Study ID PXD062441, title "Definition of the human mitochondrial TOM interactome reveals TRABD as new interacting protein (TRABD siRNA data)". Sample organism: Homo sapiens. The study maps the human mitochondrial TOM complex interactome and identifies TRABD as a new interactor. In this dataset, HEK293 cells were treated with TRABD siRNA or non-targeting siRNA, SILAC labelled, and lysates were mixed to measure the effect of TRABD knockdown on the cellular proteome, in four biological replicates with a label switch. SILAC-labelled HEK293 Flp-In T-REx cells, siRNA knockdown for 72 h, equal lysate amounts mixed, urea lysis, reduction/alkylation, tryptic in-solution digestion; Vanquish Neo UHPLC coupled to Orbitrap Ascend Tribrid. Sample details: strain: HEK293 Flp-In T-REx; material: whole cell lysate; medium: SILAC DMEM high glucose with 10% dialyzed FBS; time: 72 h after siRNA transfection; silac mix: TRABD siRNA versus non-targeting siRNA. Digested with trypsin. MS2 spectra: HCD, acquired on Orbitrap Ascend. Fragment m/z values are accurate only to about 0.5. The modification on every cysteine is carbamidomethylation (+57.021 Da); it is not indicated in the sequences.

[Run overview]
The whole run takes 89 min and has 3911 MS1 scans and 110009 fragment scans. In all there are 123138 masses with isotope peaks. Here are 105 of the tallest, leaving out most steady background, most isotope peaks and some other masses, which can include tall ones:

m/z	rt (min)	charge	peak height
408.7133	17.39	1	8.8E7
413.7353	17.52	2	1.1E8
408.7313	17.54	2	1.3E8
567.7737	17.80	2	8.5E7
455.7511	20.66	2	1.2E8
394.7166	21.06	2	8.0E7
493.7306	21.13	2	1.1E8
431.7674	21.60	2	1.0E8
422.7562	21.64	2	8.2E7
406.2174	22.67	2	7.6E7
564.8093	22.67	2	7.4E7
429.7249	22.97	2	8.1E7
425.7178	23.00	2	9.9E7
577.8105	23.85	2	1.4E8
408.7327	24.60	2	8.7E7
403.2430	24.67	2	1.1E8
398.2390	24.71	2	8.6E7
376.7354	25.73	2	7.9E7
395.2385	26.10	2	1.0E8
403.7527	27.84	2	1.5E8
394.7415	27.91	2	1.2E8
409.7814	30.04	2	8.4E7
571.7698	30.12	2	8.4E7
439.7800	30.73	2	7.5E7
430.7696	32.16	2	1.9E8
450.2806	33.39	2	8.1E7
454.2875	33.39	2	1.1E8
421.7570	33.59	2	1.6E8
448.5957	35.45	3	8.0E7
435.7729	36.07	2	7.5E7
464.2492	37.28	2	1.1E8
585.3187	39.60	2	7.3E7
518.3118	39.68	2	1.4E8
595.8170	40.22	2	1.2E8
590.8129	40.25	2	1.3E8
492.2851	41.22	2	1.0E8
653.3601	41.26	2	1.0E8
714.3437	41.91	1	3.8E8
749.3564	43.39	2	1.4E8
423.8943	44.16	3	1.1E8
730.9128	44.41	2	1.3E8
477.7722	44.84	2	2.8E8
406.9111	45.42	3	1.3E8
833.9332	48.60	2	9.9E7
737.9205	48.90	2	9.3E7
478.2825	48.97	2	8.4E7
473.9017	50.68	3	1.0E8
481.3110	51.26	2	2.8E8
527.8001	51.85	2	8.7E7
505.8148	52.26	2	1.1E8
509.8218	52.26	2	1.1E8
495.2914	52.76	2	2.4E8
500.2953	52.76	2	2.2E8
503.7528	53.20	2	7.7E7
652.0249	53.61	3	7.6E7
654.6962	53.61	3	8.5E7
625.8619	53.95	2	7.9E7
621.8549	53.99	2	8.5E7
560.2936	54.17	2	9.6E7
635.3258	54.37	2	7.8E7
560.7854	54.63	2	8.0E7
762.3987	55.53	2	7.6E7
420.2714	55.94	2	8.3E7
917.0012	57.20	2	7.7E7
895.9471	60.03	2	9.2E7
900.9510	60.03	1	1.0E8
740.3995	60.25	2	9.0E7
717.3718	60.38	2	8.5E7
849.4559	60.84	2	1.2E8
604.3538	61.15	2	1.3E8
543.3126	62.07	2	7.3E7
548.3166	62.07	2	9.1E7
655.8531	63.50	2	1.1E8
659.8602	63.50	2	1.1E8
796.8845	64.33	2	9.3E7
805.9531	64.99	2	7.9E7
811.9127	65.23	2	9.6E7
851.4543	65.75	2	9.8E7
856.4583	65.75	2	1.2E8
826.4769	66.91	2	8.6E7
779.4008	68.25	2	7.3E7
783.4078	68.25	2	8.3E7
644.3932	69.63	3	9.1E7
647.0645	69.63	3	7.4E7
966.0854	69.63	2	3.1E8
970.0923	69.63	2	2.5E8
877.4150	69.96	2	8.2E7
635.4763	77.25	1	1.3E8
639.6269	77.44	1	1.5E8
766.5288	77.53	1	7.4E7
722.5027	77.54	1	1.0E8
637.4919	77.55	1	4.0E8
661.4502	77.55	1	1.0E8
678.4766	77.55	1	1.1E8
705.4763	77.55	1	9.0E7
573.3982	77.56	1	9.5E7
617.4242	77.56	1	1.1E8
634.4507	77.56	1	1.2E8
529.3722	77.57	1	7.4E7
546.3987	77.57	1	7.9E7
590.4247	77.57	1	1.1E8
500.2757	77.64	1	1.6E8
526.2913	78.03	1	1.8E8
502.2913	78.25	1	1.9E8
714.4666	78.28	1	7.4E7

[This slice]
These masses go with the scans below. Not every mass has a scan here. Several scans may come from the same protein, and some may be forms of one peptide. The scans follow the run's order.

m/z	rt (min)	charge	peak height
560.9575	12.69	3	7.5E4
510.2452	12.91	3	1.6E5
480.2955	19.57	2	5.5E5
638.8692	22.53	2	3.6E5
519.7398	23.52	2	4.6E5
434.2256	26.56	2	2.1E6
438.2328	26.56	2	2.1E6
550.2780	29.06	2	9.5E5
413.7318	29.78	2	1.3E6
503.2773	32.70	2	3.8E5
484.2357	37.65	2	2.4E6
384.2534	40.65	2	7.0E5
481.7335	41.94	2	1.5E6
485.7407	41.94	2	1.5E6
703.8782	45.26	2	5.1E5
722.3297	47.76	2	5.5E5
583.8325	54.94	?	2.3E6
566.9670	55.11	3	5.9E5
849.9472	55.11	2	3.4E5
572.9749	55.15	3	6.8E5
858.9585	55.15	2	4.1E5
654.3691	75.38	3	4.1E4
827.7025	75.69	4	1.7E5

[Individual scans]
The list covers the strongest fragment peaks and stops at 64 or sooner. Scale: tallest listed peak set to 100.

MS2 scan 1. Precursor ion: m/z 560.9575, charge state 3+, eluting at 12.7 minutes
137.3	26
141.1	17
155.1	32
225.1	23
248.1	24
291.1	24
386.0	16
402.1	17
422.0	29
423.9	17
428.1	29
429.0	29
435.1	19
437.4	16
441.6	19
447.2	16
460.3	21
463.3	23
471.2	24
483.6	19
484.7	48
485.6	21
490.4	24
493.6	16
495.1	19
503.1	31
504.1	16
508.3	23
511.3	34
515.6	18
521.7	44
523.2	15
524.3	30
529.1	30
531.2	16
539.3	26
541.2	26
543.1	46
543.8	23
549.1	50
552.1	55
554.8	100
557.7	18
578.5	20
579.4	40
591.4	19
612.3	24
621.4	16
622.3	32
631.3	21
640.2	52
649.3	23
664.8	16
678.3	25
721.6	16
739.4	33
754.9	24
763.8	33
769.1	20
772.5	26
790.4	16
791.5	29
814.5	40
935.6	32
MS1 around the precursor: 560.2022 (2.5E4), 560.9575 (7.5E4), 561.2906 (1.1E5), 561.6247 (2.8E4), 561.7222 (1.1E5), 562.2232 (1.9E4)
What it could be:
1. HSGASAEVQK[Label:13C(6)15N(2)]EEEK[Label:13C(6)15N(2)]K[Label:13C(6)15N(2)], confident, 99%
From: DnaJ homolog subfamily C member 7 (DNAJC7, Q99615)
What each peak is:
155.1	y1
291.1	y2
549.1	y4
678.3	y5
814.5	y6
521.7	y8++
621.4	y10++
664.8	y11++
772.5	y14++
225.1	b2
511.3	b6
640.2	b7
739.4	b8
631.3	b12++
763.8	b14++
531.2	y4-H2O
754.9	b14-H2O++

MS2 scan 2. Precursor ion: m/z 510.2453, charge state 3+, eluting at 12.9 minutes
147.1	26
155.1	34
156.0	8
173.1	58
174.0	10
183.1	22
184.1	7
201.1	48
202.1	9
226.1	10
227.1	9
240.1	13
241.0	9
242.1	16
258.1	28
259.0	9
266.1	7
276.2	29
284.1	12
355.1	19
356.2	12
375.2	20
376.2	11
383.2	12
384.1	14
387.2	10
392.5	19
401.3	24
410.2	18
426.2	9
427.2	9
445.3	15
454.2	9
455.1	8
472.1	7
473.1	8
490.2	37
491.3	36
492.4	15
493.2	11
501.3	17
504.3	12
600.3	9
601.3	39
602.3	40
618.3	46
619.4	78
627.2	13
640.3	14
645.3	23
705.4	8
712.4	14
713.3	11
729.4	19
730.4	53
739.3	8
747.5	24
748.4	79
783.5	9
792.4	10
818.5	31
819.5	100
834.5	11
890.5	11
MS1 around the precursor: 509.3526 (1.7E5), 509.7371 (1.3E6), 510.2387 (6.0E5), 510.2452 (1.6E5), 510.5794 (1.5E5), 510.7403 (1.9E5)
Against scan 1, the neutral mass is about 152.14 Da lighter. The peaks in common include scan 1's b7 and b8. Shifted by that mass, divided by the ion's charge: that scan's y8++ to 445.3 (y7++ here).
What it could be:
1. HSGASAEVQKEEEK, fairly confident, 90%
From: DnaJ homolog subfamily C member 7 (DNAJC7, Q99615)
What each peak is:
147.1	y1
276.2	y2
445.3	y7++
640.3	b7
739.3	b8
627.2	b12++
258.1	y2-H2O
645.3	y5-NH3
618.3	b12-H2O++

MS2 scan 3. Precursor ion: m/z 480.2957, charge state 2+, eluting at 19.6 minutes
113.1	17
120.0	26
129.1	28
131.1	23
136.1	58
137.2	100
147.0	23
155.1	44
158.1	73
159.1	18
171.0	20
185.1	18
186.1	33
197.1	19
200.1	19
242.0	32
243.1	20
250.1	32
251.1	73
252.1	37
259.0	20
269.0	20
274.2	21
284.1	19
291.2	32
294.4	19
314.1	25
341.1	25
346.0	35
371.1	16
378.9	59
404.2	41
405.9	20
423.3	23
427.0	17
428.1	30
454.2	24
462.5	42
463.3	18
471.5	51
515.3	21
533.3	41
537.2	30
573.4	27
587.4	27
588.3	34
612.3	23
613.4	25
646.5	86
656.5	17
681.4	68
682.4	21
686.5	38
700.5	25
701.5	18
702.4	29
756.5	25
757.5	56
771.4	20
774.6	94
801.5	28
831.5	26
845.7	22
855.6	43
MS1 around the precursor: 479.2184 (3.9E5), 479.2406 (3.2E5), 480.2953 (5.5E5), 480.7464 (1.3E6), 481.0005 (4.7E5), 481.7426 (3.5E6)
What it could be:
1. NAQLELK[Label:13C(6)15N(2)]K[Label:13C(6)15N(2)], confident, 99%
From: DnaJ homolog subfamily C member 7 (DNAJC7, Q99615)
What each peak is:
155.1	y1
291.2	y2
404.2	y3
533.3	y4
646.5	y5
774.6	y6
845.7	y7
423.3	y7++
186.1	b2
314.1	b3
274.2	y2-NH3
515.3	y4-H2O
756.5	y6-H2O
158.1	a2
471.5	p-H2O++

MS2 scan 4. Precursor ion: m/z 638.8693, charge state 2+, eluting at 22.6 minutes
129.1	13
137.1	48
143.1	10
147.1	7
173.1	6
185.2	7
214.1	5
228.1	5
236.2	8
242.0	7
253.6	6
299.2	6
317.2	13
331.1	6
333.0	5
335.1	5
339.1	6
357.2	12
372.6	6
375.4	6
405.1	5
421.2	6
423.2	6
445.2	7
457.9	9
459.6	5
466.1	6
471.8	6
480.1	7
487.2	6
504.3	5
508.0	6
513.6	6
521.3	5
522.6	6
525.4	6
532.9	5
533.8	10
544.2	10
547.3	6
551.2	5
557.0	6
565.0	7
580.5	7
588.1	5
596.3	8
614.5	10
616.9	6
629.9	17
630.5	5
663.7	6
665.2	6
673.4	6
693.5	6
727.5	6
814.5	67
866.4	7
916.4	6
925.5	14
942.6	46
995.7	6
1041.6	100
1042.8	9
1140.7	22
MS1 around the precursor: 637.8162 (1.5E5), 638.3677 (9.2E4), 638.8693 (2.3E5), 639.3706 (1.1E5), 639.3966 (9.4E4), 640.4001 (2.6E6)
What it could be:
1. K[Label:13C(6)15N(2)]VVQSLEQTAR[Label:13C(6)15N(4)], confident, 99%
From: Translin (TSN, Q15631)
What each peak is:
185.2	y1
357.2	y3
614.5	y5
727.5	y6
814.5	y7
942.6	y8
471.8	y8++
1041.6	y9
521.3	y9++
1140.7	y10
236.2	b2
596.3	y5-H2O
925.5	y8-NH3
317.2	b3-H2O
629.9	p-H2O++

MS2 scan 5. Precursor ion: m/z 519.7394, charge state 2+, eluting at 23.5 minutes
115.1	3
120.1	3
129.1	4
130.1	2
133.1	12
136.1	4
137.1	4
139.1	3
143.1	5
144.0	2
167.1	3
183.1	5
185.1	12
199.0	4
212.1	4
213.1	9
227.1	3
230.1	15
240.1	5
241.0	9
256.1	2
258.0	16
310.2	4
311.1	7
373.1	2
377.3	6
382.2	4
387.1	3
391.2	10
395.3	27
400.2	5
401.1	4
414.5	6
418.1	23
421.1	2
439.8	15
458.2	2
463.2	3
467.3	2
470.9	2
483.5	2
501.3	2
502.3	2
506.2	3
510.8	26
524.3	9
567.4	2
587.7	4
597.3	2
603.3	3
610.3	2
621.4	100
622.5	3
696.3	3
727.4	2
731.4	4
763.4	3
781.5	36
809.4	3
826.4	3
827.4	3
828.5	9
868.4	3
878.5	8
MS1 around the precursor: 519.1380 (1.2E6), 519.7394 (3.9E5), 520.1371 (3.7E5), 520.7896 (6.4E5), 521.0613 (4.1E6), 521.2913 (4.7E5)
What it could be:
1. CPCPEPLR[Label:13C(6)15N(4)], confident, 99%
From: Ubiquitin-conjugating enzyme E2 Z (UBE2Z, Q9H832)
What each peak is:
185.1	y1
395.3	y3
524.3	y4
621.4	y5
781.5	y6
391.2	y6++
878.5	y7
439.8	y7++
258.0	b2
418.1	b3
377.3	y3-H2O
506.2	y4-H2O
603.3	y5-H2O
763.4	y6-H2O
240.1	b2-H2O
241.0	b2-NH3
400.2	b3-H2O
133.1	a1
230.1	a2
510.8	p-H2O++
622.5	y5 13C

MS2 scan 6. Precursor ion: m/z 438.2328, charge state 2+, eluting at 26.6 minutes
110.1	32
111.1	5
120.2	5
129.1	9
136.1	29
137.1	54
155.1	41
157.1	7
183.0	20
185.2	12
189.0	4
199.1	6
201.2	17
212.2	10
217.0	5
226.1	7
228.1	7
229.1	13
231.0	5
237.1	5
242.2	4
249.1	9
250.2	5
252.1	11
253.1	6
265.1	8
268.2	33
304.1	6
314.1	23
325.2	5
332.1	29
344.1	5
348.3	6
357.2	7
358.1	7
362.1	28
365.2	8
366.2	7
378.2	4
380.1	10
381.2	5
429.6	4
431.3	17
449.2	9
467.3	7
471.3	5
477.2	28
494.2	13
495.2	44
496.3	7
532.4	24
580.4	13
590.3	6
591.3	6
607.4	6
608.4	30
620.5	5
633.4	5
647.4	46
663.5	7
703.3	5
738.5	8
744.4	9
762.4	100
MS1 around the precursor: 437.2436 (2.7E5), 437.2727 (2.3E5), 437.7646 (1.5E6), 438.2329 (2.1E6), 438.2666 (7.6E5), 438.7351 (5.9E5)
What it could be:
1. LDDTYIK[Label:13C(6)15N(2)], confident, 99%
From: DnaJ homolog subfamily C member 7 (DNAJC7, Q99615)
What each peak is:
155.1	y1
268.2	y2
431.3	y3
532.4	y4
647.4	y5
762.4	y6
229.1	b2
344.1	b3
608.4	b5
137.1	y1-H2O
744.4	y6-H2O
212.2	b2-NH3
590.3	b5-H2O
703.3	b6-H2O
201.2	a2
136.1	Imm-Y

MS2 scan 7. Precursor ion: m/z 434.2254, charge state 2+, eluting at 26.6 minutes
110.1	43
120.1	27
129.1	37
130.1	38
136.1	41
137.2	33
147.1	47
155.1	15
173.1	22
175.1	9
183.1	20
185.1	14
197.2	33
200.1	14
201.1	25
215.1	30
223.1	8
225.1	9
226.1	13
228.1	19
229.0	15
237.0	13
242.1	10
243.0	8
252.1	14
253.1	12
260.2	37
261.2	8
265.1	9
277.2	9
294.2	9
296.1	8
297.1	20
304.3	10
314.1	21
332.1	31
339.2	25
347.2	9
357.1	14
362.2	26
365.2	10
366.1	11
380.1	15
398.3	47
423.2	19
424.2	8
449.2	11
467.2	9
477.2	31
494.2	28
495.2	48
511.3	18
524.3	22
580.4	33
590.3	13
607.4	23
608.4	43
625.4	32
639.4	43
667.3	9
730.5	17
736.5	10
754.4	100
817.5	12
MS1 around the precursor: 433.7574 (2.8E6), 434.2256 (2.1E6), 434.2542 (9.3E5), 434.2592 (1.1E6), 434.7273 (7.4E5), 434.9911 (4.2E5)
Compared with scan 6, the neutral mass is about 8.01 Da lighter. The peaks in common include that scan's b5. Moved by the same mass: scan 6's y1 to 147.1, y2 to 260.2, y3 to 423.2, y4 to 524.3, y5 to 639.4.
What it could be:
1. LDDTYIK, confident, 99%
From: DnaJ homolog subfamily C member 7 (DNAJC7, Q99615)
What each peak is:
147.1	y1
260.2	y2
423.2	y3
524.3	y4
639.4	y5
754.4	y6
608.4	b5
129.1	y1-H2O
590.3	b5-H2O
201.1	a2
136.1	Imm-Y

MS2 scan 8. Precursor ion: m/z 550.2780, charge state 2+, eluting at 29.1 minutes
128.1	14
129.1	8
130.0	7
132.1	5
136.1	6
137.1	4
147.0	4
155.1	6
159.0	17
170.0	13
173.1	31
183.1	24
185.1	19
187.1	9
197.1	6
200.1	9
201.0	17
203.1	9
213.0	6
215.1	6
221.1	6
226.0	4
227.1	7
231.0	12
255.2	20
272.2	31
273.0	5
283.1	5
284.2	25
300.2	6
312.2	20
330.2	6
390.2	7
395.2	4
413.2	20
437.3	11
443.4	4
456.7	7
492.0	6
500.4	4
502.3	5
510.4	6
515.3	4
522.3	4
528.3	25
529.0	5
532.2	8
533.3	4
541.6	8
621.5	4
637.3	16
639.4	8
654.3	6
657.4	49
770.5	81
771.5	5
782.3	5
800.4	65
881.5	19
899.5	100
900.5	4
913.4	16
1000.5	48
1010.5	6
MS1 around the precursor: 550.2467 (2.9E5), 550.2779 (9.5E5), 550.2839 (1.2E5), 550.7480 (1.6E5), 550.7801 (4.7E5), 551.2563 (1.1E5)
What it could be:
1. VTELEDEVR[Label:13C(6)15N(4)], confident, 99%
From: WD repeat-containing protein 18 (WDR18, Q9BV38)
What each peak is:
185.1	y1
284.2	y2
413.2	y3
528.3	y4
657.4	y5
770.5	y6
899.5	y7
1000.5	y8
201.0	b2
330.2	b3
395.2	y3-H2O
639.4	y5-H2O
881.5	y7-H2O
183.1	b2-H2O
312.2	b3-H2O
173.1	a2
771.5	y6 13C
900.5	y7 13C

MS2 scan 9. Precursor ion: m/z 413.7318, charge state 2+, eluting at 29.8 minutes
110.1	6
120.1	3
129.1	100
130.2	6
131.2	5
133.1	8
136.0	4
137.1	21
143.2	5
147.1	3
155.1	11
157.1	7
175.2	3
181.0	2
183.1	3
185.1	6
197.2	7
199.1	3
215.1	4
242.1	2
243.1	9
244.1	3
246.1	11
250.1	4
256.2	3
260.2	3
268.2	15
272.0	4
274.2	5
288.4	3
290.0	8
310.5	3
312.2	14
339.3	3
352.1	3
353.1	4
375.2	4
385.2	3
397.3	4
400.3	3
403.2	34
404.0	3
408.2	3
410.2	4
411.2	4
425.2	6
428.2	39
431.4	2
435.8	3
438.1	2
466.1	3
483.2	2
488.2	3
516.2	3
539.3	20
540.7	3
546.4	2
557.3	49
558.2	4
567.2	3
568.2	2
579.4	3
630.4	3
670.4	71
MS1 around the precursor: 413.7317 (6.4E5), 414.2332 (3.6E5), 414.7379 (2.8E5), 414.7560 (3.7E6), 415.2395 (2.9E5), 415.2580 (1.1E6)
What it could be:
1. GVIECLK[Label:13C(6)15N(2)], confident, 99%
From: Isocitrate dehydrogenase [NAD] subunit beta, mitochondrial (IDH3B, O43837)
What each peak is:
155.1	y1
268.2	y2
428.2	y3
557.3	y4
670.4	y5
157.1	b2
137.1	y1-H2O
410.2	y3-H2O
411.2	y3-NH3
539.3	y4-H2O
129.1	a2
558.2	y4 13C

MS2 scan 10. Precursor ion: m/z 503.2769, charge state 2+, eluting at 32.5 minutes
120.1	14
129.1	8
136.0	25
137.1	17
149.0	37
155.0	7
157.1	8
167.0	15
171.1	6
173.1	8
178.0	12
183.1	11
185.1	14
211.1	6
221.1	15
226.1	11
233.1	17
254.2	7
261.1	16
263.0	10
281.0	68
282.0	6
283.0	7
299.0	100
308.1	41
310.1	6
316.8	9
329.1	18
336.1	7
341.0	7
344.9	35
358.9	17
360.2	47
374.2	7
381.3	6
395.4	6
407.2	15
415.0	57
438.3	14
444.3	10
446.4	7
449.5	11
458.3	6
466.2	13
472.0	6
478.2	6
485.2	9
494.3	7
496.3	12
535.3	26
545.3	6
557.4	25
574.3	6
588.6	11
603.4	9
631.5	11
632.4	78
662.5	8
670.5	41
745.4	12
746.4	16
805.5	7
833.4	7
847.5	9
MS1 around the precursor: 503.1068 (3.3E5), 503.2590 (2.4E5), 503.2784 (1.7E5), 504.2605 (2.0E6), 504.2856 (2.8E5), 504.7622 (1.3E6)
What it could be:
1. YPIPPPDAK[Label:13C(6)15N(2)], confident, 99%
From: Dual specificity mitogen-activated protein kinase kinase 2 (MAP2K2, P36507) (or a close relative)
What each peak is:
155.0	y1
226.1	y2
438.3	y4
535.3	y5
632.4	y6
316.8	y6++
745.4	y7
261.1	b2
374.2	b3
833.4	b8-H2O
233.1	a2
494.3	p-H2O++

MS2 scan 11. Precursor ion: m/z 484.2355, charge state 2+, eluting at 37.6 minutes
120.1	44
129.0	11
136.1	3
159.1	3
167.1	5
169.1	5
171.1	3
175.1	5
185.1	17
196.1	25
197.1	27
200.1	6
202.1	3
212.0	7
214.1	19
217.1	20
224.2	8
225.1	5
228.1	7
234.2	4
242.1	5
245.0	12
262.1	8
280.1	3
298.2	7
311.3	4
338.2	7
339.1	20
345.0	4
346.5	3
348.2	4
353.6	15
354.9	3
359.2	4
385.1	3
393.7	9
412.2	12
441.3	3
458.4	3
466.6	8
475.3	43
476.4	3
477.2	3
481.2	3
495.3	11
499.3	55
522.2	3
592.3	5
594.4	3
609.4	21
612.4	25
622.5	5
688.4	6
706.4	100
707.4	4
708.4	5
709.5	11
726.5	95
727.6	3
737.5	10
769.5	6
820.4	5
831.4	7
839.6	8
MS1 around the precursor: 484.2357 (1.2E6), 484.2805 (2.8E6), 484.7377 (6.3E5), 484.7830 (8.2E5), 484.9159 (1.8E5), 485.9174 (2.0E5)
What it could be:
1. FNPNFYR[Label:13C(6)15N(4)], confident, 99%
From: Ubiquitin-conjugating enzyme E2 Z (UBE2Z, Q9H832)
What each peak is:
185.1	y1
348.2	y2
495.3	y3
609.4	y4
706.4	y5
353.6	y5++
820.4	y6
262.1	b2
359.2	b3
245.0	b2-NH3
234.2	a2
475.3	p-H2O++
136.1	Imm-Y
707.4	y5 13C

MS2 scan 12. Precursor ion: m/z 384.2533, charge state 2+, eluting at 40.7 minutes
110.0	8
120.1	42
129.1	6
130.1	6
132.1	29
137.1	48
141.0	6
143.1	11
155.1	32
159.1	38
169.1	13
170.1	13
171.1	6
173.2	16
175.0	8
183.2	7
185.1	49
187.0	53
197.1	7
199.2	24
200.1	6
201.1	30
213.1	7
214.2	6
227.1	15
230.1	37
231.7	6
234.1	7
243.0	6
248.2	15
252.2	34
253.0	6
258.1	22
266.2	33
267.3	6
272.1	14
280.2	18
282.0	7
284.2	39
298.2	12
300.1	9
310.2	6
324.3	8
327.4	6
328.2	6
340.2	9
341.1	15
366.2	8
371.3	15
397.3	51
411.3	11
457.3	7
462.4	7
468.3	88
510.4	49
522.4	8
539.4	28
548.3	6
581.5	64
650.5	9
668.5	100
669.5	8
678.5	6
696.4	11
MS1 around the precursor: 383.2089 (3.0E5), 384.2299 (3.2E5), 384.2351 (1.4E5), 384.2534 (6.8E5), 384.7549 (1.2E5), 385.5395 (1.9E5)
What it could be:
1. VSIAVLR[Label:13C(6)15N(4)], confident, 99%
From: Dual specificity mitogen-activated protein kinase kinase 2 (MAP2K2, P36507)
What each peak is:
185.1	y1
298.2	y2
397.3	y3
468.3	y4
581.5	y5
668.5	y6
187.0	b2
300.1	b3
371.3	b4
280.2	y2-H2O
169.1	b2-H2O
170.1	b2-NH3
159.1	a2
272.1	a3
669.5	y6 13C

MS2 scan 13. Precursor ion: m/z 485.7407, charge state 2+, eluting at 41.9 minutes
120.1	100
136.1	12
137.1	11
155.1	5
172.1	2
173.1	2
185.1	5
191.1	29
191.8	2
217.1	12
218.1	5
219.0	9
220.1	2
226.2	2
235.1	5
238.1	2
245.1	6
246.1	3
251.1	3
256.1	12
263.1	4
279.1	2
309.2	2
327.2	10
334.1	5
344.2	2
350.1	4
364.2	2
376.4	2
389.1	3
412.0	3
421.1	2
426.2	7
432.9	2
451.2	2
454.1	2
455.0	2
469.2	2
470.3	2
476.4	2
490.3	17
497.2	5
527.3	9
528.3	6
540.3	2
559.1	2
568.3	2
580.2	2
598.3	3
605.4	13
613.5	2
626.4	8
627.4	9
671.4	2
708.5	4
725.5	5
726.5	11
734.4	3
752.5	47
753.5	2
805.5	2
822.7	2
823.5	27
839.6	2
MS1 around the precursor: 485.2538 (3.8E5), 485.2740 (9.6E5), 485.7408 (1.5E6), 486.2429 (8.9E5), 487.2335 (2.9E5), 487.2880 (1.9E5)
What it could be:
1. FAFDYATK[Label:13C(6)15N(2)], confident, 99%
From: Isocitrate dehydrogenase [NAD] subunit beta, mitochondrial (IDH3B, O43837)
What each peak is:
155.1	y1
256.1	y2
327.2	y3
490.3	y4
605.4	y5
752.5	y6
823.5	y7
219.0	b2
309.2	y3-H2O
734.4	y6-H2O
626.4	b5-H2O
191.1	a2
136.1	Imm-Y
753.5	y6 13C

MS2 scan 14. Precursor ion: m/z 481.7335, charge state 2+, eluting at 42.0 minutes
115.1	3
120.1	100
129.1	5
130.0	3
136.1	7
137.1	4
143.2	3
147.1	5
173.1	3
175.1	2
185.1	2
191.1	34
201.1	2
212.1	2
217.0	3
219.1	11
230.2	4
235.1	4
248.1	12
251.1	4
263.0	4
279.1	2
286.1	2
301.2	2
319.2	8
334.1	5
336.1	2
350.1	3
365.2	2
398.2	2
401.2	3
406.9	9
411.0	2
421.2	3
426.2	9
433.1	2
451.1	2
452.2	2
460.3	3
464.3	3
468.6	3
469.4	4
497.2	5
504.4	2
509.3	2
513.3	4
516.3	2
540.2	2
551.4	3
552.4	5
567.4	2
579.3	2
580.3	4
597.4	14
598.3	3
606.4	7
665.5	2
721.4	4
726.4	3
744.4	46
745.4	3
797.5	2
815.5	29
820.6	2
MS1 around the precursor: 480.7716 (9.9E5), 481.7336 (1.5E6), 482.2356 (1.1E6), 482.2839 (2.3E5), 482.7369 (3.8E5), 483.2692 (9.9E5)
Compared with scan 13, this peptide measures about 8.01 Da lighter. The peaks in common include that scan's b2. Moved by the same mass: that scan's y1 to 147.1, y2 to 248.1, y3 to 319.2, y5 to 597.4, y6 to 744.4.
What it could be:
1. FAFDYATK, confident, 99%
From: Isocitrate dehydrogenase [NAD] subunit beta, mitochondrial (IDH3B, O43837)
What each peak is:
147.1	y1
248.1	y2
319.2	y3
597.4	y5
744.4	y6
815.5	y7
219.1	b2
230.2	y2-H2O
579.3	y5-H2O
580.3	y5-NH3
726.4	y6-H2O
797.5	y7-H2O
201.1	b2-H2O
191.1	a2
136.1	Imm-Y
598.3	y5 13C
745.4	y6 13C

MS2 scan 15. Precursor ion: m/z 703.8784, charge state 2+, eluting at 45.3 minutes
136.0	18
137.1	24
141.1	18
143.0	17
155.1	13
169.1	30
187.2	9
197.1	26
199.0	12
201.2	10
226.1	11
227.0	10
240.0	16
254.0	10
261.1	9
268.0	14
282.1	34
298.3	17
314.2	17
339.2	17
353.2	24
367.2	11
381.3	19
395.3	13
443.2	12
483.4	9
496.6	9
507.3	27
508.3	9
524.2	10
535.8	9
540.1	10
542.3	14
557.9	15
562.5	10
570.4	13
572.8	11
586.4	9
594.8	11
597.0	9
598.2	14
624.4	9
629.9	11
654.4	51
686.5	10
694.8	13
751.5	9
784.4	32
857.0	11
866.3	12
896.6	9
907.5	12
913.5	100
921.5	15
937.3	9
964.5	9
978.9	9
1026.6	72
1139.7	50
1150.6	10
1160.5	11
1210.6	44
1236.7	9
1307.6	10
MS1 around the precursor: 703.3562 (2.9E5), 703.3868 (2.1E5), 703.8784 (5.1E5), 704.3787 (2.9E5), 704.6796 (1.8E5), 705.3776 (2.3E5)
What it could be:
1. VPALLENQVEER[Label:13C(6)15N(4)], confident, 99%
From: Serine/threonine-protein kinase RIO1 (RIOK1, Q9BRS2)
What each peak is:
314.2	y2
443.2	y3
542.3	y4
784.4	y6
913.5	y7
1026.6	y8
1139.7	y9
570.4	y9++
1210.6	y10
654.4	y11++
197.1	b2
381.3	b4
964.5	b9
169.1	a2
694.8	p-H2O++

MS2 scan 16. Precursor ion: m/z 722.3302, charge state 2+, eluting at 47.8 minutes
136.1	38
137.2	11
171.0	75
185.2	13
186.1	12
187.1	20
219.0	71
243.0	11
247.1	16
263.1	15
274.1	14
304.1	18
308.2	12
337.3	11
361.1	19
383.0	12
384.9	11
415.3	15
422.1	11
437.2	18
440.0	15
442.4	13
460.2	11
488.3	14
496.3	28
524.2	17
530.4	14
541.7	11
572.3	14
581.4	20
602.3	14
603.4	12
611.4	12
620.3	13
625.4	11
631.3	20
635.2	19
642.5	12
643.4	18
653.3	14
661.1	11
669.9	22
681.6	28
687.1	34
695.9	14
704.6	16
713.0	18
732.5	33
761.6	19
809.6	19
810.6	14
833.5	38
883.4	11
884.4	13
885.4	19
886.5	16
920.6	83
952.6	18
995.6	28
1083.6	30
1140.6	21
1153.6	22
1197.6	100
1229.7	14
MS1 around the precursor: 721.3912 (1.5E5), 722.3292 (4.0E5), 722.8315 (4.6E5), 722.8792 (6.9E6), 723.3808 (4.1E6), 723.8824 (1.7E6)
What it could be:
1. DMGGYSTTTDFIK[Label:13C(6)15N(2)], confident, 99%
From: Isocitrate dehydrogenase [NAD] subunit beta, mitochondrial (IDH3B, O43837)
What each peak is:
415.3	y3
530.4	y4
631.3	y5
732.5	y6
833.5	y7
920.6	y8
1083.6	y9
1140.6	y10
1197.6	y11
247.1	b2
304.1	b3
361.1	b4
524.2	b5
219.0	a2
136.1	Imm-Y

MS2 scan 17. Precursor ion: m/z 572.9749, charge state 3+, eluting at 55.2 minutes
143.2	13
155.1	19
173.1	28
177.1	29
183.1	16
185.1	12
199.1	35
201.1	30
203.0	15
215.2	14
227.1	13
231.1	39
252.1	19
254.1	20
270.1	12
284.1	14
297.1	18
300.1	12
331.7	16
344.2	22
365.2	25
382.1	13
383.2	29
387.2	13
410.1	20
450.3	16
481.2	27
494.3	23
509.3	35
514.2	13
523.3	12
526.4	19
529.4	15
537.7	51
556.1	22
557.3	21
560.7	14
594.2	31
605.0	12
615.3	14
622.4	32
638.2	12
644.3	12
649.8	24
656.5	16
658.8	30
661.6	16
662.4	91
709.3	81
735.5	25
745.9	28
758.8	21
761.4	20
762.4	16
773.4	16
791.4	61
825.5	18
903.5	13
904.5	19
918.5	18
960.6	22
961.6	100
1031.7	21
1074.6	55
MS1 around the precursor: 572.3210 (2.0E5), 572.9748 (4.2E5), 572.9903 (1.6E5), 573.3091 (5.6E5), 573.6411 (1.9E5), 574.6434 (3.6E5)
What it could be:
1. EAVTEILGIEPDR[Label:13C(6)15N(4)]EK[Label:13C(6)15N(2)], confident, 99%
From: Translin (TSN, Q15631)
What each peak is:
155.1	y1
284.1	y2
450.3	y3
662.4	y5
331.7	y5++
791.4	y6
904.5	y7
961.6	y8
481.2	y8++
1074.6	y9
537.7	y9++
594.2	y10++
658.8	y11++
709.3	y12++
201.1	b2
300.1	b3
183.1	b2-H2O
383.2	b4-H2O
173.1	a2

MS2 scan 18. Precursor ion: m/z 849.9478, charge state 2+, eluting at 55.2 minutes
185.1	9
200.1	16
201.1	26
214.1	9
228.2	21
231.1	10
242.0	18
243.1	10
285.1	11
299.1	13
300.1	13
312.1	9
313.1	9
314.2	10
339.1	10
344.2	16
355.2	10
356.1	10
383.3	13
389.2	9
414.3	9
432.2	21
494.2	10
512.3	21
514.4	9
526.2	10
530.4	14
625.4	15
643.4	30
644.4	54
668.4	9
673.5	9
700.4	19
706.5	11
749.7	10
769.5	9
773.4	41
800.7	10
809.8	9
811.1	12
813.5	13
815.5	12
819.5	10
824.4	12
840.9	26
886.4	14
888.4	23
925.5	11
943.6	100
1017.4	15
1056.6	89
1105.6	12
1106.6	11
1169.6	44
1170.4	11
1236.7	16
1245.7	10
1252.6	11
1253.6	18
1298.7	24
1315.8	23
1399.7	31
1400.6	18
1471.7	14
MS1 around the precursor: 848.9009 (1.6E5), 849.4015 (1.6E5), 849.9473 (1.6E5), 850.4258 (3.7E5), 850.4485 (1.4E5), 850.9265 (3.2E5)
Compared with scan 17, this peptide measures about 18.02 Da lighter. Recurring here: that scan's b2. Moved by the same mass: scan 17's y3 to 432.2, y5 to 644.4, y6 to 773.4, y7 to 886.4, y8 to 943.6.
What it could be:
1. EAVTEILGIEPDREK, confident, 99%
From: Translin (TSN, Q15631)
What each peak is:
432.2	y3
644.4	y5
773.4	y6
886.4	y7
943.6	y8
1056.6	y9
1169.6	y10
1298.7	y11
1399.7	y12
700.4	y12++
201.1	b2
530.4	b5
643.4	b6
813.5	b8
414.3	y3-H2O
925.5	y8-H2O
383.3	b4-H2O
512.3	b5-H2O
625.4	b6-H2O
840.9	p-H2O++
1400.6	y12 13C

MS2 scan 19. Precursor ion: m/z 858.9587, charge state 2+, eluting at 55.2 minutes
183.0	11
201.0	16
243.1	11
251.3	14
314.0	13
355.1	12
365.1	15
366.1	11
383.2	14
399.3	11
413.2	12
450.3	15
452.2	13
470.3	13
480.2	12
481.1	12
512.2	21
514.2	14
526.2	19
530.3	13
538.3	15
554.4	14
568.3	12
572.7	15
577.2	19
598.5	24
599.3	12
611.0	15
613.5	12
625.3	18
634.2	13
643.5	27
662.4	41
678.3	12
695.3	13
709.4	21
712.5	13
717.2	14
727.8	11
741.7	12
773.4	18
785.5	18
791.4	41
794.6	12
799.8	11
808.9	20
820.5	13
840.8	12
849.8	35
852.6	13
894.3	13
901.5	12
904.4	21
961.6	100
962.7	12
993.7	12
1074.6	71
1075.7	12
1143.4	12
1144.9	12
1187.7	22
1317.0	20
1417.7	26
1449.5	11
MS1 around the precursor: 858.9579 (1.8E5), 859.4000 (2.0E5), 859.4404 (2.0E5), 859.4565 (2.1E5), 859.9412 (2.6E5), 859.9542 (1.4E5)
Same neutral mass as scan 17, at another charge and at about the same time. Recurring here: scan 17's b2, y3, y5, y6, y7, y8, y9 and y12++.
What it could be:
1. EAVTEILGIEPDR[Label:13C(6)15N(4)]EK[Label:13C(6)15N(2)], confident, 99%
From: Translin (TSN, Q15631)
What each peak is:
450.3	y3
662.4	y5
791.4	y6
904.4	y7
961.6	y8
1074.6	y9
1187.7	y10
1417.7	y12
709.4	y12++
794.6	y14++
201.0	b2
530.3	b5
773.4	y6-H2O
183.0	b2-H2O
383.2	b4-H2O
625.3	b6-H2O
849.8	p-H2O++
962.7	y8 13C
1075.7	y9 13C

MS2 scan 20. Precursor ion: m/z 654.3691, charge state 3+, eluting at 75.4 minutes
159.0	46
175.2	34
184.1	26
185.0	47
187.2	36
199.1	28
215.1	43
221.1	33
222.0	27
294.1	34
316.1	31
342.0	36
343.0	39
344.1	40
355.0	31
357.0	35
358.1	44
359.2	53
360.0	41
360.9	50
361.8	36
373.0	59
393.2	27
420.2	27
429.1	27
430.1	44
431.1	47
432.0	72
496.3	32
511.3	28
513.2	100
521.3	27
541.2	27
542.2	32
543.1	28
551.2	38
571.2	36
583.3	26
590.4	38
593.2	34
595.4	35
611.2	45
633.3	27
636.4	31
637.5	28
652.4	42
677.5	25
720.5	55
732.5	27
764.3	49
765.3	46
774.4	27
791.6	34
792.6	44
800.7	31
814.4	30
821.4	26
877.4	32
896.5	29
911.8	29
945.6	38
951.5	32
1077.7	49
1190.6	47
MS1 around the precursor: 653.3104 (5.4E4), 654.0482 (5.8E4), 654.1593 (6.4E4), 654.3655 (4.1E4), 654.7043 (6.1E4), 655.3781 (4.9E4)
What it could be:
1. LTQLAMLLAEISSVAHQK[Label:13C(6)15N(2)], confident, 99%
From: Protein angel homolog 2 (ANGEL2, Q5VTE6)
What each peak is:
420.2	y3
590.4	y5
764.3	y7
877.4	y8
1077.7	y10
1190.6	y11
652.4	y12++
583.3	y16+++
215.1	b2
343.0	b3
187.2	a2
677.5	y6 or b13-H2O++

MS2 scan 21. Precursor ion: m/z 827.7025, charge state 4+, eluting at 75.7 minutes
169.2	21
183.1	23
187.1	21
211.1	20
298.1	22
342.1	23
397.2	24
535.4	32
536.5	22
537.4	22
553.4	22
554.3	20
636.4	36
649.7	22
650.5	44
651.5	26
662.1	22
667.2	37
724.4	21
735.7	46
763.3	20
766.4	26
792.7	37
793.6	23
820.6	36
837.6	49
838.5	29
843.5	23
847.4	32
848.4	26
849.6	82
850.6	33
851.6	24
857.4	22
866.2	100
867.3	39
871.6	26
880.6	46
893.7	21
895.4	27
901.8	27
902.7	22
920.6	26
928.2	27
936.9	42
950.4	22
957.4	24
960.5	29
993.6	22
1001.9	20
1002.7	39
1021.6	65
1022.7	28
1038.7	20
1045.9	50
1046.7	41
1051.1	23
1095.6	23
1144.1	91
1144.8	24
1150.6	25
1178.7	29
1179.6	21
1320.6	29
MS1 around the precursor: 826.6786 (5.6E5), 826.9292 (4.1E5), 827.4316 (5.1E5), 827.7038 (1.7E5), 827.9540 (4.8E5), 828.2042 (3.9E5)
What it could be:
1. GPVTNAAILLAPVSMLSSDFR[Label:13C(6)15N(4)]PSLPLPHFNK[Label:13C(6)15N(2)], confident, 99%
From: WD repeat-containing protein 18 (WDR18, Q9BV38)
What each peak is:
553.4	y4
650.5	y5
880.6	y15++
936.9	y16++
1002.7	y17++
1045.9	y18++
1095.6	y19++
1144.1	y20++
724.4	b8
837.6	b9
1021.6	b11
535.4	y4-H2O
843.5	y7-NH3
871.6	y15-H2O++
928.2	y16-H2O++
763.3	y20+++ or y6
838.5	b9 13C
1022.7	b11 13C

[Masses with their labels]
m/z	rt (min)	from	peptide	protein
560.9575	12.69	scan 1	HSGASAEVQK[Label:13C(6)15N(2)]EEEK[Label:13C(6)15N(2)]K[Label:13C(6)15N(2)]	DNAJC7
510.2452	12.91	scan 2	HSGASAEVQKEEEK	DNAJC7
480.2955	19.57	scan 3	NAQLELK[Label:13C(6)15N(2)]K[Label:13C(6)15N(2)]	DNAJC7
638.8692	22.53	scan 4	K[Label:13C(6)15N(2)]VVQSLEQTAR[Label:13C(6)15N(4)]	TSN
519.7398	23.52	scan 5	CPCPEPLR[Label:13C(6)15N(4)]	UBE2Z
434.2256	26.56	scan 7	LDDTYIK	DNAJC7
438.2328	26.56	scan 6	LDDTYIK[Label:13C(6)15N(2)]	DNAJC7
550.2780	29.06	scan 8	VTELEDEVR[Label:13C(6)15N(4)]	WDR18
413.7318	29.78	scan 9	GVIECLK[Label:13C(6)15N(2)]	IDH3B
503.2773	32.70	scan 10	YPIPPPDAK[Label:13C(6)15N(2)]	MAP2K2 (or a close relative)
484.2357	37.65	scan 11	FNPNFYR[Label:13C(6)15N(4)]	UBE2Z
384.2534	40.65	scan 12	VSIAVLR[Label:13C(6)15N(4)]	MAP2K2
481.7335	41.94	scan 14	FAFDYATK	IDH3B
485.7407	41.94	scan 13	FAFDYATK[Label:13C(6)15N(2)]	IDH3B
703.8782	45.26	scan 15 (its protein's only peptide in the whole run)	VPALLENQVEER[Label:13C(6)15N(4)]	RIOK1 (rests on one peptide)
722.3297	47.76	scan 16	DMGGYSTTTDFIK[Label:13C(6)15N(2)]	IDH3B
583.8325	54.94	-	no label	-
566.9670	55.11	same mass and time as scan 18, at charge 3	EAVTEILGIEPDREK	TSN
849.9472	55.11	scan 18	EAVTEILGIEPDREK	TSN
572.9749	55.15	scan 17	EAVTEILGIEPDR[Label:13C(6)15N(4)]EK[Label:13C(6)15N(2)]	TSN
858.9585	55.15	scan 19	EAVTEILGIEPDR[Label:13C(6)15N(4)]EK[Label:13C(6)15N(2)]	TSN
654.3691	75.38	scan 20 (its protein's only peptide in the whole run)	LTQLAMLLAEISSVAHQK[Label:13C(6)15N(2)]	ANGEL2 (rests on one peptide)
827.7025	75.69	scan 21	GPVTNAAILLAPVSMLSSDFR[Label:13C(6)15N(4)]PSLPLPHFNK[Label:13C(6)15N(2)]	WDR18

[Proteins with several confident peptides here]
- Scans 1, 2, 3, 6 and 7: 4 peptides of DnaJ homolog subfamily C member 7 (DNAJC7, Q99615). These scans cover residues 323-329, 369-376 and 413-427 of its 494 residues.
- Scans 4, 17, 18 and 19: 2 peptides of Translin (TSN, Q15631). These scans cover residues 26-36 and 117-131 of its 228 residues.
- Scans 5 and 11: 2 peptides of Ubiquitin-conjugating enzyme E2 Z (UBE2Z, Q9H832). These scans cover residues 177-183 and 261-268 of its 354 residues.
- Scans 8 and 21: 2 peptides of WD repeat-containing protein 18 (WDR18, Q9BV38). These scans cover residues 311-341 and 402-410 of its 432 residues.
- Scans 9, 13, 14 and 16: 3 peptides of Isocitrate dehydrogenase [NAD] subunit beta, mitochondrial (IDH3B, O43837). These scans cover residues 181-187, 200-207 and 362-374 of its 385 residues.
- Scans 10 and 12: 2 peptides of Dual specificity mitogen-activated protein kinase kinase 2 (MAP2K2, P36507). These scans cover residues 173-179 and 265-273 of its 400 residues. 1 of the peptides could also come from a close relative.